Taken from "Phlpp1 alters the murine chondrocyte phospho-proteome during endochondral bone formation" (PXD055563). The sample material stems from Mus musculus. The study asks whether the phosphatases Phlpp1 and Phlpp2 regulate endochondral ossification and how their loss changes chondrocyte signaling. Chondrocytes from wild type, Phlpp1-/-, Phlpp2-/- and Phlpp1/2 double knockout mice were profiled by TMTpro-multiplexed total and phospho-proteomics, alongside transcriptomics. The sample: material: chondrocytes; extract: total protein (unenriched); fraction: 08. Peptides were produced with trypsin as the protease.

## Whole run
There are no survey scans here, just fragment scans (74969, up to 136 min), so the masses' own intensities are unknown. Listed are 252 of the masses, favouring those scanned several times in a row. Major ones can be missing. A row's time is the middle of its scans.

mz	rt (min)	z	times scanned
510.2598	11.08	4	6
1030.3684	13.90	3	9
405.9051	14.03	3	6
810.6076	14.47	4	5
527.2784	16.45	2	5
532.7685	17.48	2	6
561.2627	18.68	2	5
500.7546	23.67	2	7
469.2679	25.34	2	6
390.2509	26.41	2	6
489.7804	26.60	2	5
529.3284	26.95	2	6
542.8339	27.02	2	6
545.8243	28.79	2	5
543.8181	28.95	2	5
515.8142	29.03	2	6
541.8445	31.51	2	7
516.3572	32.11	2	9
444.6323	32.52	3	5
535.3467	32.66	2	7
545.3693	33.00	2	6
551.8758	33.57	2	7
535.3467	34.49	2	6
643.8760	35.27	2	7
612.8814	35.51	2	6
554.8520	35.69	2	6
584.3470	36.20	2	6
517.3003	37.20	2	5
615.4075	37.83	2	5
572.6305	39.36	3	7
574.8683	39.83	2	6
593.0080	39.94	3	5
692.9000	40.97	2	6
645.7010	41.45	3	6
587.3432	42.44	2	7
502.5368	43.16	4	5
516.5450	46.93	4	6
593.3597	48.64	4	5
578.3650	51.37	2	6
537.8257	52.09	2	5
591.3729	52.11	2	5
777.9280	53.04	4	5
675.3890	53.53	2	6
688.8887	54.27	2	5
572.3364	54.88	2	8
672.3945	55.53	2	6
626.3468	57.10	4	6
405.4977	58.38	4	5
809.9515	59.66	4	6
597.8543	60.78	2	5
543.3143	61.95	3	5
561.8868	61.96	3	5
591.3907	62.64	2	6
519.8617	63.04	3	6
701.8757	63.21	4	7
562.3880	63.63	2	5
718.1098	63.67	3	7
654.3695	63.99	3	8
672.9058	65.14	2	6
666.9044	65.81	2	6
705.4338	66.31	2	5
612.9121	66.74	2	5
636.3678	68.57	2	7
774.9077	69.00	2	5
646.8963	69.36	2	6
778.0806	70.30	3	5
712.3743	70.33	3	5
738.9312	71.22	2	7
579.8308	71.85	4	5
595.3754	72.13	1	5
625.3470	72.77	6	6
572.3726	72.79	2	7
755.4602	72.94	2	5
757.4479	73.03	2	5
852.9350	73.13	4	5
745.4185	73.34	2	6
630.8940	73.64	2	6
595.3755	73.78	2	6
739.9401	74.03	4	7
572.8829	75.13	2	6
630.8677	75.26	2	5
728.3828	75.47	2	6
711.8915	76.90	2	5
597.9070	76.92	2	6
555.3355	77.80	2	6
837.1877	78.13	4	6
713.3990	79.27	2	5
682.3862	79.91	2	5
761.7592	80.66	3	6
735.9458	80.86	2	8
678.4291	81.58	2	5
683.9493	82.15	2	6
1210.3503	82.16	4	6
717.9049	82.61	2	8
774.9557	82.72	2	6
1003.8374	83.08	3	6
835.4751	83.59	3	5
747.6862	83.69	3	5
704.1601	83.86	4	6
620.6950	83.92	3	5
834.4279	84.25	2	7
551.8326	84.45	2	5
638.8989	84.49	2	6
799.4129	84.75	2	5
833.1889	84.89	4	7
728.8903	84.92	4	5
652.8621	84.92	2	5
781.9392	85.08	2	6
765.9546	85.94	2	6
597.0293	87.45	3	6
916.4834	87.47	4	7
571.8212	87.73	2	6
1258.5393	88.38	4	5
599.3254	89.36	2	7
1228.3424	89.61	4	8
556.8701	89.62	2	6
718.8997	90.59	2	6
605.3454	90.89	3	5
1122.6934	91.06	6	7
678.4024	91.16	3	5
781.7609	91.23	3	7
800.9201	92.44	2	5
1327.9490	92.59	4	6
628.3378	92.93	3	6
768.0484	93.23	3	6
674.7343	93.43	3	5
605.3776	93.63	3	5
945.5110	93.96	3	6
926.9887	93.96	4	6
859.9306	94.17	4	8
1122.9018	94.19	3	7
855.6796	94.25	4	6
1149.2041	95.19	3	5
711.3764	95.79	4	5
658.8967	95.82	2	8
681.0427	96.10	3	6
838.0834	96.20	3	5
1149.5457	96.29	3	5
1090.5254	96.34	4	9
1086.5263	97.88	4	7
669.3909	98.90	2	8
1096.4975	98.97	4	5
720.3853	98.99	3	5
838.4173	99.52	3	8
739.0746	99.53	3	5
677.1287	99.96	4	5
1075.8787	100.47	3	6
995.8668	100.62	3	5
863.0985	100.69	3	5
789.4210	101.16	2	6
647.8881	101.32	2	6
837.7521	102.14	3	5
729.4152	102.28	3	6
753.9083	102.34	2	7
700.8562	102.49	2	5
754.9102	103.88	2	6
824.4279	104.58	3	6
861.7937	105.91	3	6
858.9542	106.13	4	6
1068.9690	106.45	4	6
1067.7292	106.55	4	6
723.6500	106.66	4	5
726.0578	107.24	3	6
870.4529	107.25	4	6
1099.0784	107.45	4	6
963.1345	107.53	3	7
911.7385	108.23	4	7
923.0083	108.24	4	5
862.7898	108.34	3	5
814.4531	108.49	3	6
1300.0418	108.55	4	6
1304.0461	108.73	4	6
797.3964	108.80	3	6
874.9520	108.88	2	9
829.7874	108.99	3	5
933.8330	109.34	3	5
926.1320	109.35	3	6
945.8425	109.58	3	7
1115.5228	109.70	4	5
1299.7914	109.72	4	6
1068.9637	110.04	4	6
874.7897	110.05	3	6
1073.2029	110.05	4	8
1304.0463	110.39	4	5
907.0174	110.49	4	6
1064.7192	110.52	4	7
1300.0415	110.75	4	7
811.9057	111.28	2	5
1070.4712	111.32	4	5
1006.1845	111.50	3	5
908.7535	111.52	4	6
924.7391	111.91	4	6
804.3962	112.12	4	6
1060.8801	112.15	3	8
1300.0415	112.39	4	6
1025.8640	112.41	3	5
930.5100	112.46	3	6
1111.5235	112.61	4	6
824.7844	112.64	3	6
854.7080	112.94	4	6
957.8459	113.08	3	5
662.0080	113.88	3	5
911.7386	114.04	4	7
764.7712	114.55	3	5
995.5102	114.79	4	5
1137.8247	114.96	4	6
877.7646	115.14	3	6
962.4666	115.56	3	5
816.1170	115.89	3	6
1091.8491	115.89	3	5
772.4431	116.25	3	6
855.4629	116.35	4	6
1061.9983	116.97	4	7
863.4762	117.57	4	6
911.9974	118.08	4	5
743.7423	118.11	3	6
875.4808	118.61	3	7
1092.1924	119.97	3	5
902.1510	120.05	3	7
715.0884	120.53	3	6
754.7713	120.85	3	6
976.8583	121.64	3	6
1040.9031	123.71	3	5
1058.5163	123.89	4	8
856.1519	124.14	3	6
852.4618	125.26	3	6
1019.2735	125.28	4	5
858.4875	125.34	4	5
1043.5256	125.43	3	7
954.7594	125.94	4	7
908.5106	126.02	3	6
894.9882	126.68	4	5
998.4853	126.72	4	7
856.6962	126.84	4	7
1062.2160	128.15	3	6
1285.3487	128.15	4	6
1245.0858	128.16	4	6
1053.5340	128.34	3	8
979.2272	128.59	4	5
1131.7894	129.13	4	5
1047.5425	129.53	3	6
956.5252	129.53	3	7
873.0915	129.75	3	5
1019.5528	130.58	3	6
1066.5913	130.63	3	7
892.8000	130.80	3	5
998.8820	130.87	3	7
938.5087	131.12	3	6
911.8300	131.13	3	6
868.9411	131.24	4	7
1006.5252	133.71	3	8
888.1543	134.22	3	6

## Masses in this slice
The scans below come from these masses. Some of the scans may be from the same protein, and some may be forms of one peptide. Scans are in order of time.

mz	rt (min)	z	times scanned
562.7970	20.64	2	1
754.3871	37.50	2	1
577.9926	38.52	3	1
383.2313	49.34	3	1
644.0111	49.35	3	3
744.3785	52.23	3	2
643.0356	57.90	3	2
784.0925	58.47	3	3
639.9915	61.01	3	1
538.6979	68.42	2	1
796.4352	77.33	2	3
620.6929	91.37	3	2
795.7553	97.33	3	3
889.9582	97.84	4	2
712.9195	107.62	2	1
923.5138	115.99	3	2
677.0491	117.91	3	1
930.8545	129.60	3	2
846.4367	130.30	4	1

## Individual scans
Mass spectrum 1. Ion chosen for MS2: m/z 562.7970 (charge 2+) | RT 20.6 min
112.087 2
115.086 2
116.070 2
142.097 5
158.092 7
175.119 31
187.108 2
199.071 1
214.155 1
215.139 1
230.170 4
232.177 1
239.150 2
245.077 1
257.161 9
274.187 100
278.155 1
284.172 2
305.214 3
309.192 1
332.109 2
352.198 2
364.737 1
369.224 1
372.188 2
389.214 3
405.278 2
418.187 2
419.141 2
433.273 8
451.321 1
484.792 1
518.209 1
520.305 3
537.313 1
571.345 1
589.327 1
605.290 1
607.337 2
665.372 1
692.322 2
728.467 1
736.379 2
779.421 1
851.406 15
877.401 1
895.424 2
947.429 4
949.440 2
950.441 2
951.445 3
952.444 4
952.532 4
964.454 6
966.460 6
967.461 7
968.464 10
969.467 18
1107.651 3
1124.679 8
Ions assigned: 274.187 y2; 175.119 y1; 851.406 b5; 257.161 y2-NH3; 433.273 b1; 158.092 y1-NH3; 389.214 y3; 520.305 b2; 305.214 intact tag; 332.109 SED internal; 736.379 b4; 405.278 a1; 419.141 SSED internal; 112.087 Imm-R-NH3; 607.337 b3; 692.322 y6; 372.188 y3-NH3; 589.327 b3-H2O; 605.290 y5; 245.077 ED internal
Match: (tmtpro)-QSSEDVR (prob. 99%)
Protein: Ephrin type-A receptor 2 (Epha2, Q03145)

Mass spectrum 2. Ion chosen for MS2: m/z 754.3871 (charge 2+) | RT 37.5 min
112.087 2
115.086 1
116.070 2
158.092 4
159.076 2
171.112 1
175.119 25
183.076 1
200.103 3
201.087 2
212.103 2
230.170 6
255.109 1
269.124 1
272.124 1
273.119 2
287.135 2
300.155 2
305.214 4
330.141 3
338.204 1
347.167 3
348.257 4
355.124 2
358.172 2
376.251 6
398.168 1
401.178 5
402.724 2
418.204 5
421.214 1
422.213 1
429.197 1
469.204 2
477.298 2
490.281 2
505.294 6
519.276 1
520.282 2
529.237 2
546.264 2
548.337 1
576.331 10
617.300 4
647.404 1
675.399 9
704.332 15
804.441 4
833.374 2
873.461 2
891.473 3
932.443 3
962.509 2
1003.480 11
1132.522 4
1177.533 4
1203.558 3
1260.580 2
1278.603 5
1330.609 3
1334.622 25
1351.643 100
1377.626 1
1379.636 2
Ions assigned: 175.119 y1; 704.332 y7; 1003.480 y10; 576.331 b3; 675.399 b4; 505.294 b2; 376.251 b1; 418.204 y4; 401.178 y4-NH3; 1132.522 y11; 804.441 b5; 158.092 y1-NH3; 305.214 intact tag; 617.300 y6; 348.257 a1; 932.443 y9; 347.167 y3; 330.141 y3-NH3; 200.103 AQ internal; 891.473 b6; 287.135 SAQ internal; 273.119 y2-NH3; 833.374 y8; 529.237 y5-NH3; 201.087 EA internal; 873.461 b6-H2O; 300.155 EAV internal; 477.298 a2; 546.264 y5; 159.076 SA internal; 358.172 SAQA internal; 962.509 b7; 112.087 Imm-R-NH3; 183.076 EA-H2O internal; 269.124 SAQ-H2O internal; 548.337 a3; 171.112 AV internal; 647.404 a4; 429.197 EAVE internal
Match: (tmtpro)-AEAVESAQAGDR (prob. 99%)
Protein: DNA replication licensing factor MCM6 (Mcm6, P97311)

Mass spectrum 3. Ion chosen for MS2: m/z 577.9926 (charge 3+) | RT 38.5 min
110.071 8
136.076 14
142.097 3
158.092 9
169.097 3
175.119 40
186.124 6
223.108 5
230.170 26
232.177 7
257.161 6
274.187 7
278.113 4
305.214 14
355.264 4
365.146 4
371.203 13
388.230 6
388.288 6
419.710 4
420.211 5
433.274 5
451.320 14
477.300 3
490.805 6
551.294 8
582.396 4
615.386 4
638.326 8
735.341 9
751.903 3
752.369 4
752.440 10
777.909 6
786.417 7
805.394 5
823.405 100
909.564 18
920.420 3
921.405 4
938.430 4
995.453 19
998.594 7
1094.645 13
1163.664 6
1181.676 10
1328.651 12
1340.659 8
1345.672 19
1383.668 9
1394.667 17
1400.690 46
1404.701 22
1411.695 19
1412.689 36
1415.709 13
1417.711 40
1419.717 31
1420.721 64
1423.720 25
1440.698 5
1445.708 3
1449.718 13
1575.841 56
Ions assigned: 823.405 y7; 175.119 y1; 995.453 y9; 909.564 b3; 136.076 Imm-Y; 305.214 intact tag; 1094.645 b5; 371.203 y3-NH3; 1181.676 b6; 158.092 y1-NH3; 735.341 y6-NH3; 551.294 y4; 638.326 y5; 274.187 y2; 1163.664 b6-H2O; 490.805 b4(2+); 388.230 y3; 257.161 y2-NH3; 805.394 y7-H2O; 752.369 y6; 365.146 NSY internal; 938.430 y8; 921.405 y8-NH3; 920.420 y8-H2O
Match: (tmtpro)-K(tmtpro)GDANSYNVR (prob. 99%)
Protein: Ephrin type-A receptor 2 (Epha2, Q03145)

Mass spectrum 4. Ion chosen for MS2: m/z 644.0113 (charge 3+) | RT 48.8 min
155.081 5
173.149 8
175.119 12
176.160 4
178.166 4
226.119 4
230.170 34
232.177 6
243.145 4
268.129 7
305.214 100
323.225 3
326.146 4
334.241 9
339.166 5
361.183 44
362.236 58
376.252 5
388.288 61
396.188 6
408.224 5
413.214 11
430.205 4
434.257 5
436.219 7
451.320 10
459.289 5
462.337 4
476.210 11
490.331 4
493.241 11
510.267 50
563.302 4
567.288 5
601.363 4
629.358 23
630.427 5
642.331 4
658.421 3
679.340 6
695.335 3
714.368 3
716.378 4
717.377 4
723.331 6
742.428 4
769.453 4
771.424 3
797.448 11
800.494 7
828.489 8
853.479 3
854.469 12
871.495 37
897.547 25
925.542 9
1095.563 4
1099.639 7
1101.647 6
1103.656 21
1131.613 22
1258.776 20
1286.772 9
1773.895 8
Ions assigned: 305.214 intact tag; 361.183 y3; 175.119 y1; 476.210 y4; 679.340 b4; 376.252 b1
Match: (tmtpro)-AMGDTEIK(tmtpro)DGER (prob. 90%)
Protein: Coatomer subunit beta' (Copb2, O55029)

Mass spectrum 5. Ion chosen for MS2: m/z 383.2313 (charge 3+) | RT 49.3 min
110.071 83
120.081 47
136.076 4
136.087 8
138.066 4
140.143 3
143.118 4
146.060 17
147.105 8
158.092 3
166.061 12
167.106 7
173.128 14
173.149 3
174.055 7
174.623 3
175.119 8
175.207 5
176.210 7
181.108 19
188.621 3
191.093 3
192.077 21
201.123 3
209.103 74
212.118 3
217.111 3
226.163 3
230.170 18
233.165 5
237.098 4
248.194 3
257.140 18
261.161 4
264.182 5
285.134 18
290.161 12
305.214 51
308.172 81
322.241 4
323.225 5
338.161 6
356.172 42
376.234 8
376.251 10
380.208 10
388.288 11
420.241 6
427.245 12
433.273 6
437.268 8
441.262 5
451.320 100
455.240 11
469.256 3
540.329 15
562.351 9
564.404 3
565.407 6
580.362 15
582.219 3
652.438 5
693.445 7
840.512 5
Ions assigned: 451.320 y1; 110.071 Imm-H; 308.172 b3; 209.103 AH internal; 305.214 intact tag; 120.081 Imm-F; 356.172 AHF internal; 181.108 AH-CO internal; 257.140 HF-CO internal; 285.134 HF internal; 580.362 y2; 427.245 a4; 290.161 b3-H2O; 455.240 b4; 562.351 y2-H2O; 693.445 y3; 840.512 y4; 233.165 FL-CO internal; 261.161 FL internal; 143.118 a2; 226.163 y1(2+); 469.256 AHFL internal
Match: VAHFLEK(tmtpro) (prob. 90%)
Protein: Coatomer subunit beta' (Copb2, O55029)

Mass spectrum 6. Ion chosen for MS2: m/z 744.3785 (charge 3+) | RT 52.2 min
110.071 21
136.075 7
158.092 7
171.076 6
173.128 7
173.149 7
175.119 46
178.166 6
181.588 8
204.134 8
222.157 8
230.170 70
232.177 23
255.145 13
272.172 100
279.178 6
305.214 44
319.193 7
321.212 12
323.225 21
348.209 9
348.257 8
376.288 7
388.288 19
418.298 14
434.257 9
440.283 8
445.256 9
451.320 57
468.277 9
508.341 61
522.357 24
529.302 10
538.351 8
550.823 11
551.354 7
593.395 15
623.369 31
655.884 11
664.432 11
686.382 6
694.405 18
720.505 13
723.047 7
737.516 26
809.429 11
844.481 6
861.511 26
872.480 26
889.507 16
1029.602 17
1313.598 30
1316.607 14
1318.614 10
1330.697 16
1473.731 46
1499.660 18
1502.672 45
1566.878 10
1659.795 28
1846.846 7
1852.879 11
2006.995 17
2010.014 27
Ions assigned: 508.341 y2; 451.320 y1; 1473.731 b11-CH4SO; 305.214 intact tag; 623.369 y3; 1659.795 b13-CH4SO; 872.480 b5-NH3; 861.511 a5; 694.405 y4; 889.507 b5; 418.298 b1; 809.429 y5; 529.302 b7(2+); 445.256 b5(2+); 723.047 precursor-CH4SO(3+)
Match: (tmtpro)-LGREEPAMSM(ox)DAN(deam)GK(tmtpro) (prob. 50%); else (tmtpro)-LGREEPAM(ox)SMDAN(deam)GK(tmtpro) (prob. 50%)
Same sequence; the site is what is uncertain.
Protein: Coatomer subunit beta' (Copb2, O55029)

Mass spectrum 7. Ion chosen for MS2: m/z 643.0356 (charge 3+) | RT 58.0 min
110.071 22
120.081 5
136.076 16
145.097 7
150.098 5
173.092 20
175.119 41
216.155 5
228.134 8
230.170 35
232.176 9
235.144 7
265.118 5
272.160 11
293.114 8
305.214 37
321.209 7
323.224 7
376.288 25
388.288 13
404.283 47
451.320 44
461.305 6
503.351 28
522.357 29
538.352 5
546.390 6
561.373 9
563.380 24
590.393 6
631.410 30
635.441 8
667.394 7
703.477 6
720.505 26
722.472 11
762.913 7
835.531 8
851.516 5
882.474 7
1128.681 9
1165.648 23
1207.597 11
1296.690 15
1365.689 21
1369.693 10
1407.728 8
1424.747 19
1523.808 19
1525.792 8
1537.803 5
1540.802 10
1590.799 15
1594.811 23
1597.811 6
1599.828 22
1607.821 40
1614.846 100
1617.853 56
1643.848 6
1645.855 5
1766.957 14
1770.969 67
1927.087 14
Ions assigned: 404.283 b1; 175.119 y1; 305.214 intact tag; 631.410 b3; 503.351 b2; 720.505 y3; 376.288 a1; 1165.648 y7; 1424.747 y9; 1523.808 y10; 1296.690 y8; 1927.087 precursor; 1207.597 b8; 835.531 y4; 1407.728 y9-NH3; 703.477 y3-NH3; 590.393 y2-NH3
Match: (tmtpro)-VVQMSNEDIK(tmtpro)R (prob. 99%)
Protein: Ephrin type-A receptor 2 (Epha2, Q03145)

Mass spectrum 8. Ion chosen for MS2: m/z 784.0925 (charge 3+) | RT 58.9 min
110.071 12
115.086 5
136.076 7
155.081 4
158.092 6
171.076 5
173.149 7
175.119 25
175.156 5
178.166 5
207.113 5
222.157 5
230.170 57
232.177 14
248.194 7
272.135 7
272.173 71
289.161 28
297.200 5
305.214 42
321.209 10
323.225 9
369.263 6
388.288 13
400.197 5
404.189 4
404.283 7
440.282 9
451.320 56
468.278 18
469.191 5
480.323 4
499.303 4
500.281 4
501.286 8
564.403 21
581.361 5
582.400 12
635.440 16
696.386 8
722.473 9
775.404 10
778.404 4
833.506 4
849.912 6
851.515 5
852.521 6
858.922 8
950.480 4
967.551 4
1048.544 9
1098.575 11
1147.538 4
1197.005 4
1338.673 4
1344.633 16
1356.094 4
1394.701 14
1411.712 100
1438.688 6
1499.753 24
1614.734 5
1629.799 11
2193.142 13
Ions assigned: 451.320 y1; 305.214 intact tag; 1499.753 b7; 564.403 y2; 635.440 y3; 722.473 y4; 369.263 b1(2+); 852.521 y5 M+1; 849.912 b9-NH3(2+); 851.515 y5; 499.303 b3(2+); 950.480 b11(2+); 833.506 y5-H2O
Match: (tmtpro)-K(tmtpro)MEEEEDESALK(tmtpro) (prob. 99%)
Protein: DNA replication licensing factor MCM6 (Mcm6, P97311)

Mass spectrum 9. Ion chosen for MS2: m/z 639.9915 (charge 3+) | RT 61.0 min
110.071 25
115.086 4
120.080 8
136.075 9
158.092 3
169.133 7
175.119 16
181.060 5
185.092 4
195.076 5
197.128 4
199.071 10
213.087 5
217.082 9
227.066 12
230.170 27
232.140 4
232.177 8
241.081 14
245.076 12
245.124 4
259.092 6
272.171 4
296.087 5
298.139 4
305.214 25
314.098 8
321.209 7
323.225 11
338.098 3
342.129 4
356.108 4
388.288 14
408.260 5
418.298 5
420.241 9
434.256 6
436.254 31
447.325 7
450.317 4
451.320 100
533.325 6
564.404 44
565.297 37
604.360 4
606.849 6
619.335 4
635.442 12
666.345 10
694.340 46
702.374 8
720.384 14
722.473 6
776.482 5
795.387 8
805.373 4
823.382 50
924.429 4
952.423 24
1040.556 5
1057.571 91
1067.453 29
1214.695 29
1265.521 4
Relative to scan 8, the neutral mass is about 432.30 Da lighter. Recurring here: that scan's y1, y2, y3 and y4. Moved by the same mass: scan 8's b7 to 1067.453 (b6 here).
Ions assigned: 451.320 y1; 823.382 b4; 694.340 b3; 564.404 y2; 565.297 b2; 436.254 b1; 1067.453 b6; 305.214 intact tag; 952.423 b5; 241.081 EE-H2O internal; 635.442 y3; 245.076 ED internal; 227.066 ED-H2O internal; 199.071 ES-H2O internal; 666.345 a3; 217.082 ES internal; 795.387 a4; 259.092 EE internal; 722.473 y4; 408.260 a1; 805.373 b4-H2O; 924.429 a5; 1265.521 b8-H2O
Match: (tmtpro)-MEEEEDESALK(tmtpro) (prob. 99%)
Protein: DNA replication licensing factor MCM6 (Mcm6, P97311)

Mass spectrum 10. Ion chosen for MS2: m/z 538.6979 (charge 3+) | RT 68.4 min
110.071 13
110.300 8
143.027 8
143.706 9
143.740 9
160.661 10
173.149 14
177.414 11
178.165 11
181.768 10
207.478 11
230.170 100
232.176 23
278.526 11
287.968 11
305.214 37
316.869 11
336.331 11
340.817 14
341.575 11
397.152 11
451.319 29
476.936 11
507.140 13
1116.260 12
Ions assigned: no assignments
Match: not identified

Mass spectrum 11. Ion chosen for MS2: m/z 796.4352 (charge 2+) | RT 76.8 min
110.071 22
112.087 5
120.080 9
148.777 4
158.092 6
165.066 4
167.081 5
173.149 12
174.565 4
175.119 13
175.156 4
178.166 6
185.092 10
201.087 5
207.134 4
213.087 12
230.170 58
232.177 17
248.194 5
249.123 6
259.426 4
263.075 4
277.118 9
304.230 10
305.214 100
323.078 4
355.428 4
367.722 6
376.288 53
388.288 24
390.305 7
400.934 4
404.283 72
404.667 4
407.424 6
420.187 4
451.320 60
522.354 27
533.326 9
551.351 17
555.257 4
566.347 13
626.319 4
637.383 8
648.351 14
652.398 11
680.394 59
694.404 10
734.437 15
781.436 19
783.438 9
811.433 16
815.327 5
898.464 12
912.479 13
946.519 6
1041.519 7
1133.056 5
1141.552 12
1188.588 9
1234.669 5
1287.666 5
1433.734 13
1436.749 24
Ions assigned: 305.214 intact tag; 404.283 b1; 451.320 y1; 680.394 b3; 376.288 a1; 781.436 y4; 551.351 b2; 811.433 b4; 566.347 y2; 912.479 y5; 1141.552 b7; 898.464 b5; 652.398 a3; 694.404 y3; 277.118 FE internal; 1188.588 y7; 120.080 Imm-F; 783.438 a4; 1041.519 y6; 249.123 FE-CO internal
Match: (tmtpro)-VFEMSQDK(tmtpro) (prob. 99%)
Protein: DNA replication licensing factor MCM6 (Mcm6, P97311)

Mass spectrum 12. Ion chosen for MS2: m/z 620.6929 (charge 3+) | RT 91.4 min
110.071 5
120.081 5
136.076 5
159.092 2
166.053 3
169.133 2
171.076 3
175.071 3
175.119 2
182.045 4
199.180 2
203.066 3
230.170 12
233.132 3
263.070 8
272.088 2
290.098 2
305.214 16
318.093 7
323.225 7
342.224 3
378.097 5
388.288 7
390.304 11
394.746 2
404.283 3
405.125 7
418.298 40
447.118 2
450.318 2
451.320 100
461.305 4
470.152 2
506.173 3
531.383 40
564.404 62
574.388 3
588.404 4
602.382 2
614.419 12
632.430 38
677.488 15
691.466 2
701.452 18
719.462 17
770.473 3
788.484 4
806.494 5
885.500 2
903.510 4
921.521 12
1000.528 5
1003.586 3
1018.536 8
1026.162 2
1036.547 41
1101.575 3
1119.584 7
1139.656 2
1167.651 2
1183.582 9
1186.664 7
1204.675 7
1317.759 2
Ions assigned: 451.320 y1; 564.404 y2; 1036.547 b7; 531.383 b2; 418.298 b1; 632.430 b3; 701.452 b4-H2O; 719.462 b4; 305.214 intact tag; 677.488 y3; 614.419 b3-H2O; 921.521 b6; 390.304 a1; 1183.582 b8; 1018.536 b7-H2O; 263.070 DM(ox) internal; 318.093 SDD internal; 405.125 SSDD internal; 1119.584 b8-CH4SO; 806.494 b5; 378.097 DDM(ox) internal; 788.484 b5-H2O; 903.510 b6-H2O; 175.071 SS internal; 203.066 SD internal; 272.088 SSD-H2O internal; 691.466 a4; 290.098 SSD internal
Match: (tmtpro)-ILTSSDDM(ox)LIK(tmtpro) (prob. 99%)
Protein: Coatomer subunit beta' (Copb2, O55029)

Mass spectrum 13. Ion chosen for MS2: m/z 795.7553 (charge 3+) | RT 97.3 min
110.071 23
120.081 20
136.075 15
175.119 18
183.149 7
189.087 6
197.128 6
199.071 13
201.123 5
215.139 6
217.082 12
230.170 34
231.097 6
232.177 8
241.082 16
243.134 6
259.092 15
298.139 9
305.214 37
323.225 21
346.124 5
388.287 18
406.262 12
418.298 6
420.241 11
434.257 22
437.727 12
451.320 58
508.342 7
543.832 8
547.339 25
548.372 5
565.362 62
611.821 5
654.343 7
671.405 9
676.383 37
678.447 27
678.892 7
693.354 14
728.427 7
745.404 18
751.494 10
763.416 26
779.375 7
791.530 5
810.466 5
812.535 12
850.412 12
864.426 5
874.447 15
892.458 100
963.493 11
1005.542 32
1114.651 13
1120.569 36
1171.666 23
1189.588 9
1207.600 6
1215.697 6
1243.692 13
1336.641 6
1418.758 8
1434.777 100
Ions assigned: 892.458 b5; 565.362 y2; 451.320 y1; 305.214 intact tag; 676.383 b3; 1120.569 b7; 1005.542 b6; 678.447 y3; 763.416 b4; 547.339 b2; 434.257 b1; 745.404 b4-H2O; 241.082 EE-H2O internal; 259.092 EE internal; 874.447 b5-H2O; 199.071 ES-H2O internal; 217.082 ES internal; 406.262 a1; 1189.588 b8-H2O; 1336.641 b9; 1207.600 b8; 189.087 ES-CO internal; 215.139 IE-CO internal; 231.097 EE-CO internal; 243.134 IE internal; 346.124 ESE internal; 791.530 y4
Match: (tmtpro)-EIESEIDSEEELINK(tmtpro) (prob. 99%)
Protein: DNA replication licensing factor MCM6 (Mcm6, P97311)

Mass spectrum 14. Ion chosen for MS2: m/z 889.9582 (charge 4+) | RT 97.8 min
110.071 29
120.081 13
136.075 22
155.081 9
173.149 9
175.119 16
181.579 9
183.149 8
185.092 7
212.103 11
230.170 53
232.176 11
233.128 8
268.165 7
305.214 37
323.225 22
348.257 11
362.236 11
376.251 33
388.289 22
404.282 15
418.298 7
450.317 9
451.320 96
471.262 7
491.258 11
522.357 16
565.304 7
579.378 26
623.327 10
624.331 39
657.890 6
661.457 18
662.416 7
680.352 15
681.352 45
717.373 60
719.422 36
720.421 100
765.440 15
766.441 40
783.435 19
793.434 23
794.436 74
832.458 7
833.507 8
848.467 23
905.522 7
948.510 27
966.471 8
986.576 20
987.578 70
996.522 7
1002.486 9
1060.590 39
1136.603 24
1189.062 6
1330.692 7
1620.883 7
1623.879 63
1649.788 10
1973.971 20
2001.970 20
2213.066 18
Ions assigned: 451.320 y1; 717.373 b4; 305.214 intact tag; 376.251 b1; 579.378 y3; 136.075 Imm-Y; 1973.971 a16; 2001.970 b16; 783.435 y5; 2213.066 b18; 522.357 y2; 348.257 a1; 1649.788 b12; 996.522 b7-H2O; 662.416 y4-CH4SO
Match: (tmtpro)-APEDPLSMSC(cam)TRPPSAPNYLTAIGM(ox)GAK(tmtpro) (prob. 90%)
Protein: Ephrin type-A receptor 2 (Epha2, Q03145)

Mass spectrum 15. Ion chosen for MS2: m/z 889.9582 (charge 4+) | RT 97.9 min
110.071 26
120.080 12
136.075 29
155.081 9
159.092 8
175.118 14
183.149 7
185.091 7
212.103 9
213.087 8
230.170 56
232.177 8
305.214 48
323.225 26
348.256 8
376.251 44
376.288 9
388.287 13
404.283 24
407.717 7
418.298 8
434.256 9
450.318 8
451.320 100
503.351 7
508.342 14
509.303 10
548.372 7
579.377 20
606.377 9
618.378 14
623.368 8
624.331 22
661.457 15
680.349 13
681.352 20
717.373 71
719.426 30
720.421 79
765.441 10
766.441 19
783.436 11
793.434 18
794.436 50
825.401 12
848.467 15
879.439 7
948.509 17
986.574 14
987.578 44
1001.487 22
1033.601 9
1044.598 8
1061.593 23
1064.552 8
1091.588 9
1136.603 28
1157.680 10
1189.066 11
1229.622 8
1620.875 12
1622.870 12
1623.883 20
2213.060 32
The same precursor as scan 14 and at about the same time. Shared peaks include scan 14's b1, b4, b18, y1, y3 and y5.
Ions assigned: 451.320 y1; 717.373 b4; 305.214 intact tag; 376.251 b1; 2213.060 b18; 136.075 Imm-Y; 1001.487 b16(2+); 579.377 y3; 825.401 b12(2+); 783.436 y5; 348.256 a1
Match: (tmtpro)-APEDPLSMSC(cam)TRPPSAPNYLTAIGM(ox)GAK(tmtpro) (prob. 90%)
Protein: Ephrin type-A receptor 2 (Epha2, Q03145)

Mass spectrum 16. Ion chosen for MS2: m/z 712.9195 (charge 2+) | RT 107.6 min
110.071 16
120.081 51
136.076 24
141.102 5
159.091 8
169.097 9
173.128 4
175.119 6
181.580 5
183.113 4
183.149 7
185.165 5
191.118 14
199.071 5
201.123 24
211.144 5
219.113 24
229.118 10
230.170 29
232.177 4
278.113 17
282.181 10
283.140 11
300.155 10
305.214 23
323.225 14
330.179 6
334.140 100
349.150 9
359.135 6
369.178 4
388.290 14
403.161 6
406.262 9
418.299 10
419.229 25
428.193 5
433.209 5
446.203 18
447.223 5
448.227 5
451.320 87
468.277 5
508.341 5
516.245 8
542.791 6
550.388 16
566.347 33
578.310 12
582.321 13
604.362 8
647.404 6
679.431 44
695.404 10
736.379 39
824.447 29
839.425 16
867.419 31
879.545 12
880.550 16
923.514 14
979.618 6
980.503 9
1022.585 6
Ions assigned: 334.140 b3; 451.320 y1; 120.081 Imm-F; 679.431 y3; 566.347 y2; 419.229 a4; 219.113 b2; 305.214 intact tag; 191.118 a2; 879.545 y5; 300.155 ADI internal; 447.223 b4
Match: FADIVSILDK(tmtpro) (prob. 99%)
Protein: Ephrin type-A receptor 2 (Epha2, Q03145)

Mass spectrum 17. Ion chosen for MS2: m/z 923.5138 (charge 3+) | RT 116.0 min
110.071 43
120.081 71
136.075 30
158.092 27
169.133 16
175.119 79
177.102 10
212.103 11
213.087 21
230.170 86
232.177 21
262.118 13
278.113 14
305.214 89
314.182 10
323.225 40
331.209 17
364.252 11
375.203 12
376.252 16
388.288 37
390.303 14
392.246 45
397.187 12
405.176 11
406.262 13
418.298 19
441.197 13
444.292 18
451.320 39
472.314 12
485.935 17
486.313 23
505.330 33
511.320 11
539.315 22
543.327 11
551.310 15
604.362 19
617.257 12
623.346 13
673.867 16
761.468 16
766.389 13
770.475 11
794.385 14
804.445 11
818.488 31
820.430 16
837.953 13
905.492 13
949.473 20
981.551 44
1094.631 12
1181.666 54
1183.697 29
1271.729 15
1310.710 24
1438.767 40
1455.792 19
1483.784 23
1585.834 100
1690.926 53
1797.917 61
Ions assigned: 1585.834 y15; 305.214 intact tag; 175.119 y1; 120.081 Imm-F; 1797.917 y17; 1181.666 y11; 392.246 b1; 981.551 y9; 1438.767 y14; 818.488 y8; 136.075 Imm-Y; 1183.697 b5; 158.092 y1-NH3; 1310.710 y12; 486.313 b3(2+); 539.315 b2; 213.087 PD internal; 444.292 y4; 331.209 y3; 761.468 y7; 278.113 YGG internal; 262.118 GGF internal; 837.953 b10(2+); 1094.631 y10; 375.203 GGFL internal; 617.257 PDFGAE internal; 511.320 a2; 405.176 FGAE internal; 364.252 a1; 314.182 y3-NH3
Match: (tmtpro)-SFK(tmtpro)PDFGAESIYGGFLLGVR (prob. 99%)
Protein: Coatomer subunit beta' (Copb2, O55029)

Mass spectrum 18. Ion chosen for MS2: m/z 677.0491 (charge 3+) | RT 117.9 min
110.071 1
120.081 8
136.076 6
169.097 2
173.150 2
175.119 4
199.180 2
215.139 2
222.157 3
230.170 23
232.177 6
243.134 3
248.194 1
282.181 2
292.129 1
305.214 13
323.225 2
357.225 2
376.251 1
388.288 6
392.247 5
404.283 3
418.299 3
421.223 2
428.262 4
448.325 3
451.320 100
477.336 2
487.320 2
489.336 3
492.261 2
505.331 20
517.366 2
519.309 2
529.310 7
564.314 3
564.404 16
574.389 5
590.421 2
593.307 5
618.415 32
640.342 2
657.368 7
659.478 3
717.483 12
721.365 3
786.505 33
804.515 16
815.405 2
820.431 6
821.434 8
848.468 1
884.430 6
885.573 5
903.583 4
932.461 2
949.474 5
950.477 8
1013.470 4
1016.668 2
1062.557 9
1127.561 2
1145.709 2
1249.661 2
Ions assigned: 786.505 b5-H2O; 618.415 b3; 505.331 b2; 804.515 b5; 305.214 intact tag; 717.483 b4; 1062.557 y9-CH4SO; 529.310 y5-CH4SO; 657.368 y6-CH4SO; 136.076 Imm-Y; 820.431 y7-CH4SO; 884.430 y7; 885.573 b6-H2O; 593.307 y5; 949.474 y8-CH4SO; 392.247 b1; 175.119 y1; 1013.470 y8; 428.262 y4-CH4SO; 903.583 b6; 721.365 y6; 590.421 a3; 492.261 y4; 477.336 a2; 357.225 y3-CH4SO; 1016.668 b7; 1145.709 b8; 487.320 b2-H2O; 421.223 y3
Match: (tmtpro)-SLLVSVLEYQTAVM(ox)R (prob. 99%)
Protein: Coatomer subunit beta' (Copb2, O55029)

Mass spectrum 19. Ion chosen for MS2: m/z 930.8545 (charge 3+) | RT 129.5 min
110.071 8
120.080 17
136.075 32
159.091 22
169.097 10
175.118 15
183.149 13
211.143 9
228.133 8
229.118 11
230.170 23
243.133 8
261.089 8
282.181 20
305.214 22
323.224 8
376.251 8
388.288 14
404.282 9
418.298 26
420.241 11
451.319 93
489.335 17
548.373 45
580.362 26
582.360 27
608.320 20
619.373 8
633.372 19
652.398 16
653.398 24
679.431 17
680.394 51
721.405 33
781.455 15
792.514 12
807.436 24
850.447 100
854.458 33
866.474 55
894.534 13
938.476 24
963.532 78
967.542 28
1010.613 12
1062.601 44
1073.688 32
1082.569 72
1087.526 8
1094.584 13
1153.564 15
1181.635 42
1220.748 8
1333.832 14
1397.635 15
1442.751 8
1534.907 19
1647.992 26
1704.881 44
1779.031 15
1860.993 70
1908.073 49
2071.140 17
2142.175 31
Ions assigned: 451.319 y1; 1082.569 b7; 1181.635 b8; 854.458 b5; 1073.688 y7; 136.075 Imm-Y; 967.542 b6; 580.362 y2; 305.214 intact tag; 282.181 PAL internal; 679.431 y3; 489.335 b2; 652.398 b3; 792.514 y4; 376.251 b1
Match: (tmtpro)-ALYSDIDVMELYPALLVEK(tmtpro) (prob. 99%)
Protein: Prostaglandin G/H synthase 2 (Ptgs2, Q05769)

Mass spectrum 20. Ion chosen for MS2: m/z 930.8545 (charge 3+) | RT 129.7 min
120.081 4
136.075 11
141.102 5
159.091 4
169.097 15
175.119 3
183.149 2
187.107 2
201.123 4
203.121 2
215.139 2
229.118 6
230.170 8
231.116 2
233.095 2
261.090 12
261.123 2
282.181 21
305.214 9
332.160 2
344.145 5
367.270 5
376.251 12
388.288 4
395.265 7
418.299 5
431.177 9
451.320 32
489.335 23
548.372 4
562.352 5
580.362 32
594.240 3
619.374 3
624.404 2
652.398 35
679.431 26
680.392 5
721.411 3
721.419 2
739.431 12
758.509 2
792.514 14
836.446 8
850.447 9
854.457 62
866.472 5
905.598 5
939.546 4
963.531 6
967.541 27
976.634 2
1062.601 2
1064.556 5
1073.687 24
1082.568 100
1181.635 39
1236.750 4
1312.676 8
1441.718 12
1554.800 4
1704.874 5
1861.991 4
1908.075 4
Same precursor as scan 19 and at about the same time. Recurring here: scan 19's b6, b7, b8, y1, y2, y3, y4 and y7.
Ions assigned: 1082.568 b7; 854.457 b5; 1181.635 b8; 652.398 b3; 580.362 y2; 451.320 y1; 967.541 b6; 679.431 y3; 1073.687 y7; 489.335 b2; 282.181 PAL internal; 169.097 PA internal; 792.514 y4; 739.431 b4; 1441.718 b10; 376.251 b1; 261.090 ME internal; 136.075 Imm-Y; 305.214 intact tag; 431.177 SDID internal; 1312.676 b9; 836.446 b5-H2O; 395.265 PALL internal; 229.118 DI internal; 1064.556 b7-H2O; 141.102 PA-CO internal; 562.352 y2-H2O; 905.598 y5; 344.145 DID internal; 1554.800 b11; 1236.750 y8; 939.546 a6; 201.123 DI-CO internal; 332.160 YPA internal; 976.634 y6; 231.116 VM internal; 721.419 b4-H2O; 203.121 VM-CO internal; 261.123 YP internal; 624.404 a3; 233.095 ME-CO internal
Match: (tmtpro)-ALYSDIDVMELYPALLVEK(tmtpro) (prob. 99%)
Protein: Prostaglandin G/H synthase 2 (Ptgs2, Q05769)

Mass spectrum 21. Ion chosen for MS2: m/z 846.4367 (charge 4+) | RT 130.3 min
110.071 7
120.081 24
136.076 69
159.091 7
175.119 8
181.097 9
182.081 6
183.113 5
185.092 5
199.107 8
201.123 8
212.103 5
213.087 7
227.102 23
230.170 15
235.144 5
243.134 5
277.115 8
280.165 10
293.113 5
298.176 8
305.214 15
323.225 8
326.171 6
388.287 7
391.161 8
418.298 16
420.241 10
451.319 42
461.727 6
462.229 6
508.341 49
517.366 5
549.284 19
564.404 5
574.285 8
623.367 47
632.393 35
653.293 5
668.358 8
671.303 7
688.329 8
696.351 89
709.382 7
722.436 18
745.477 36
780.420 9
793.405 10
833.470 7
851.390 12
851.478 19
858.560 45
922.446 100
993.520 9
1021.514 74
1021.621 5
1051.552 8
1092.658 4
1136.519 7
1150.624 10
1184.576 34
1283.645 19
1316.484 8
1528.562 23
Ions assigned: 922.446 b5; 696.351 b3; 1021.514 b6; 136.076 Imm-Y; 508.341 y2; 623.367 y3; 451.319 y1; 1184.576 b7; 120.081 Imm-F; 227.102 PE internal; 851.478 y5; 1283.645 b8; 549.284 b2; 722.436 y4; 305.214 intact tag; 280.165 VPT-H2O internal; 1150.624 y8; 420.241 b1; 793.405 b4; 181.097 PT-H2O internal; 993.520 a6; 199.107 PT internal; 201.123 TV internal; 298.176 VPT internal; 391.161 FEN internal; 668.358 a3; 574.285 PTVFE internal; 688.329 PTVFEN internal; 833.470 y5-H2O; 326.171 PEV internal; 183.113 TV-H2O internal; 243.134 IE internal
Match: (tmtpro)-DEFPEVYVPTVFENYVADIEVDGK(tmtpro) (prob. 99%)
Protein: Rho-related GTP-binding protein RhoB (Rhob, P62746)

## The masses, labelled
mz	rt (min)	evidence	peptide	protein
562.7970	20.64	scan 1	(tmtpro)-QSSEDVR	Epha2
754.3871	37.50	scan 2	(tmtpro)-AEAVESAQAGDR	Mcm6
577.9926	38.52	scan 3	(tmtpro)-K(tmtpro)GDANSYNVR	Epha2
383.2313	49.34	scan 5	VAHFLEK(tmtpro)	Copb2
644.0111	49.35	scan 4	(tmtpro)-AMGDTEIK(tmtpro)DGER	Copb2
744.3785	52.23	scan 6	(tmtpro)-LGREEPAMSM(ox)DAN(deam)GK(tmtpro) (site uncertain)	Copb2
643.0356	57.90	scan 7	(tmtpro)-VVQMSNEDIK(tmtpro)R	Epha2
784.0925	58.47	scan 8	(tmtpro)-K(tmtpro)MEEEEDESALK(tmtpro)	Mcm6
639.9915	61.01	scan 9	(tmtpro)-MEEEEDESALK(tmtpro)	Mcm6
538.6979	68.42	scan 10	unlabelled	-
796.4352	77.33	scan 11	(tmtpro)-VFEMSQDK(tmtpro)	Mcm6
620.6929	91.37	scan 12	(tmtpro)-ILTSSDDM(ox)LIK(tmtpro)	Copb2
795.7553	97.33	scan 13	(tmtpro)-EIESEIDSEEELINK(tmtpro)	Mcm6
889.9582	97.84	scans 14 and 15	(tmtpro)-APEDPLSMSC(cam)TRPPSAPNYLTAIGM(ox)GAK(tmtpro)	Epha2
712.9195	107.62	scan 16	FADIVSILDK(tmtpro)	Epha2
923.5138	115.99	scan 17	(tmtpro)-SFK(tmtpro)PDFGAESIYGGFLLGVR	Copb2
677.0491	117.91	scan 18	(tmtpro)-SLLVSVLEYQTAVM(ox)R	Copb2
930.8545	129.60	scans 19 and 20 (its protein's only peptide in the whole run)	(tmtpro)-ALYSDIDVMELYPALLVEK(tmtpro)	Ptgs2 (rests on one peptide)
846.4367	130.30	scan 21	(tmtpro)-DEFPEVYVPTVFENYVADIEVDGK(tmtpro)	Rhob

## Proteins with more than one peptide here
- Scans 1, 3, 7, 14, 15 and 16: 5 peptides of Ephrin type-A receptor 2 (Epha2, Q03145). These scans cover residues 317-344, 477-486, 570-576, 865-874 and 937-947 of its 977 residues.
- Scans 2, 8, 9, 11 and 13: 5 peptides of DNA replication licensing factor MCM6 (Mcm6, P97311). These scans cover residues 230-241, 337-344, 733-744 and 755-769 of its 821 residues.
- Scans 4, 5, 6, 12, 17 and 18: 6 peptides of Coatomer subunit beta' (Copb2, O55029). These scans cover residues 114-124, 299-313, 329-340, 423-442, 586-600 and 621-627 of its 905 residues.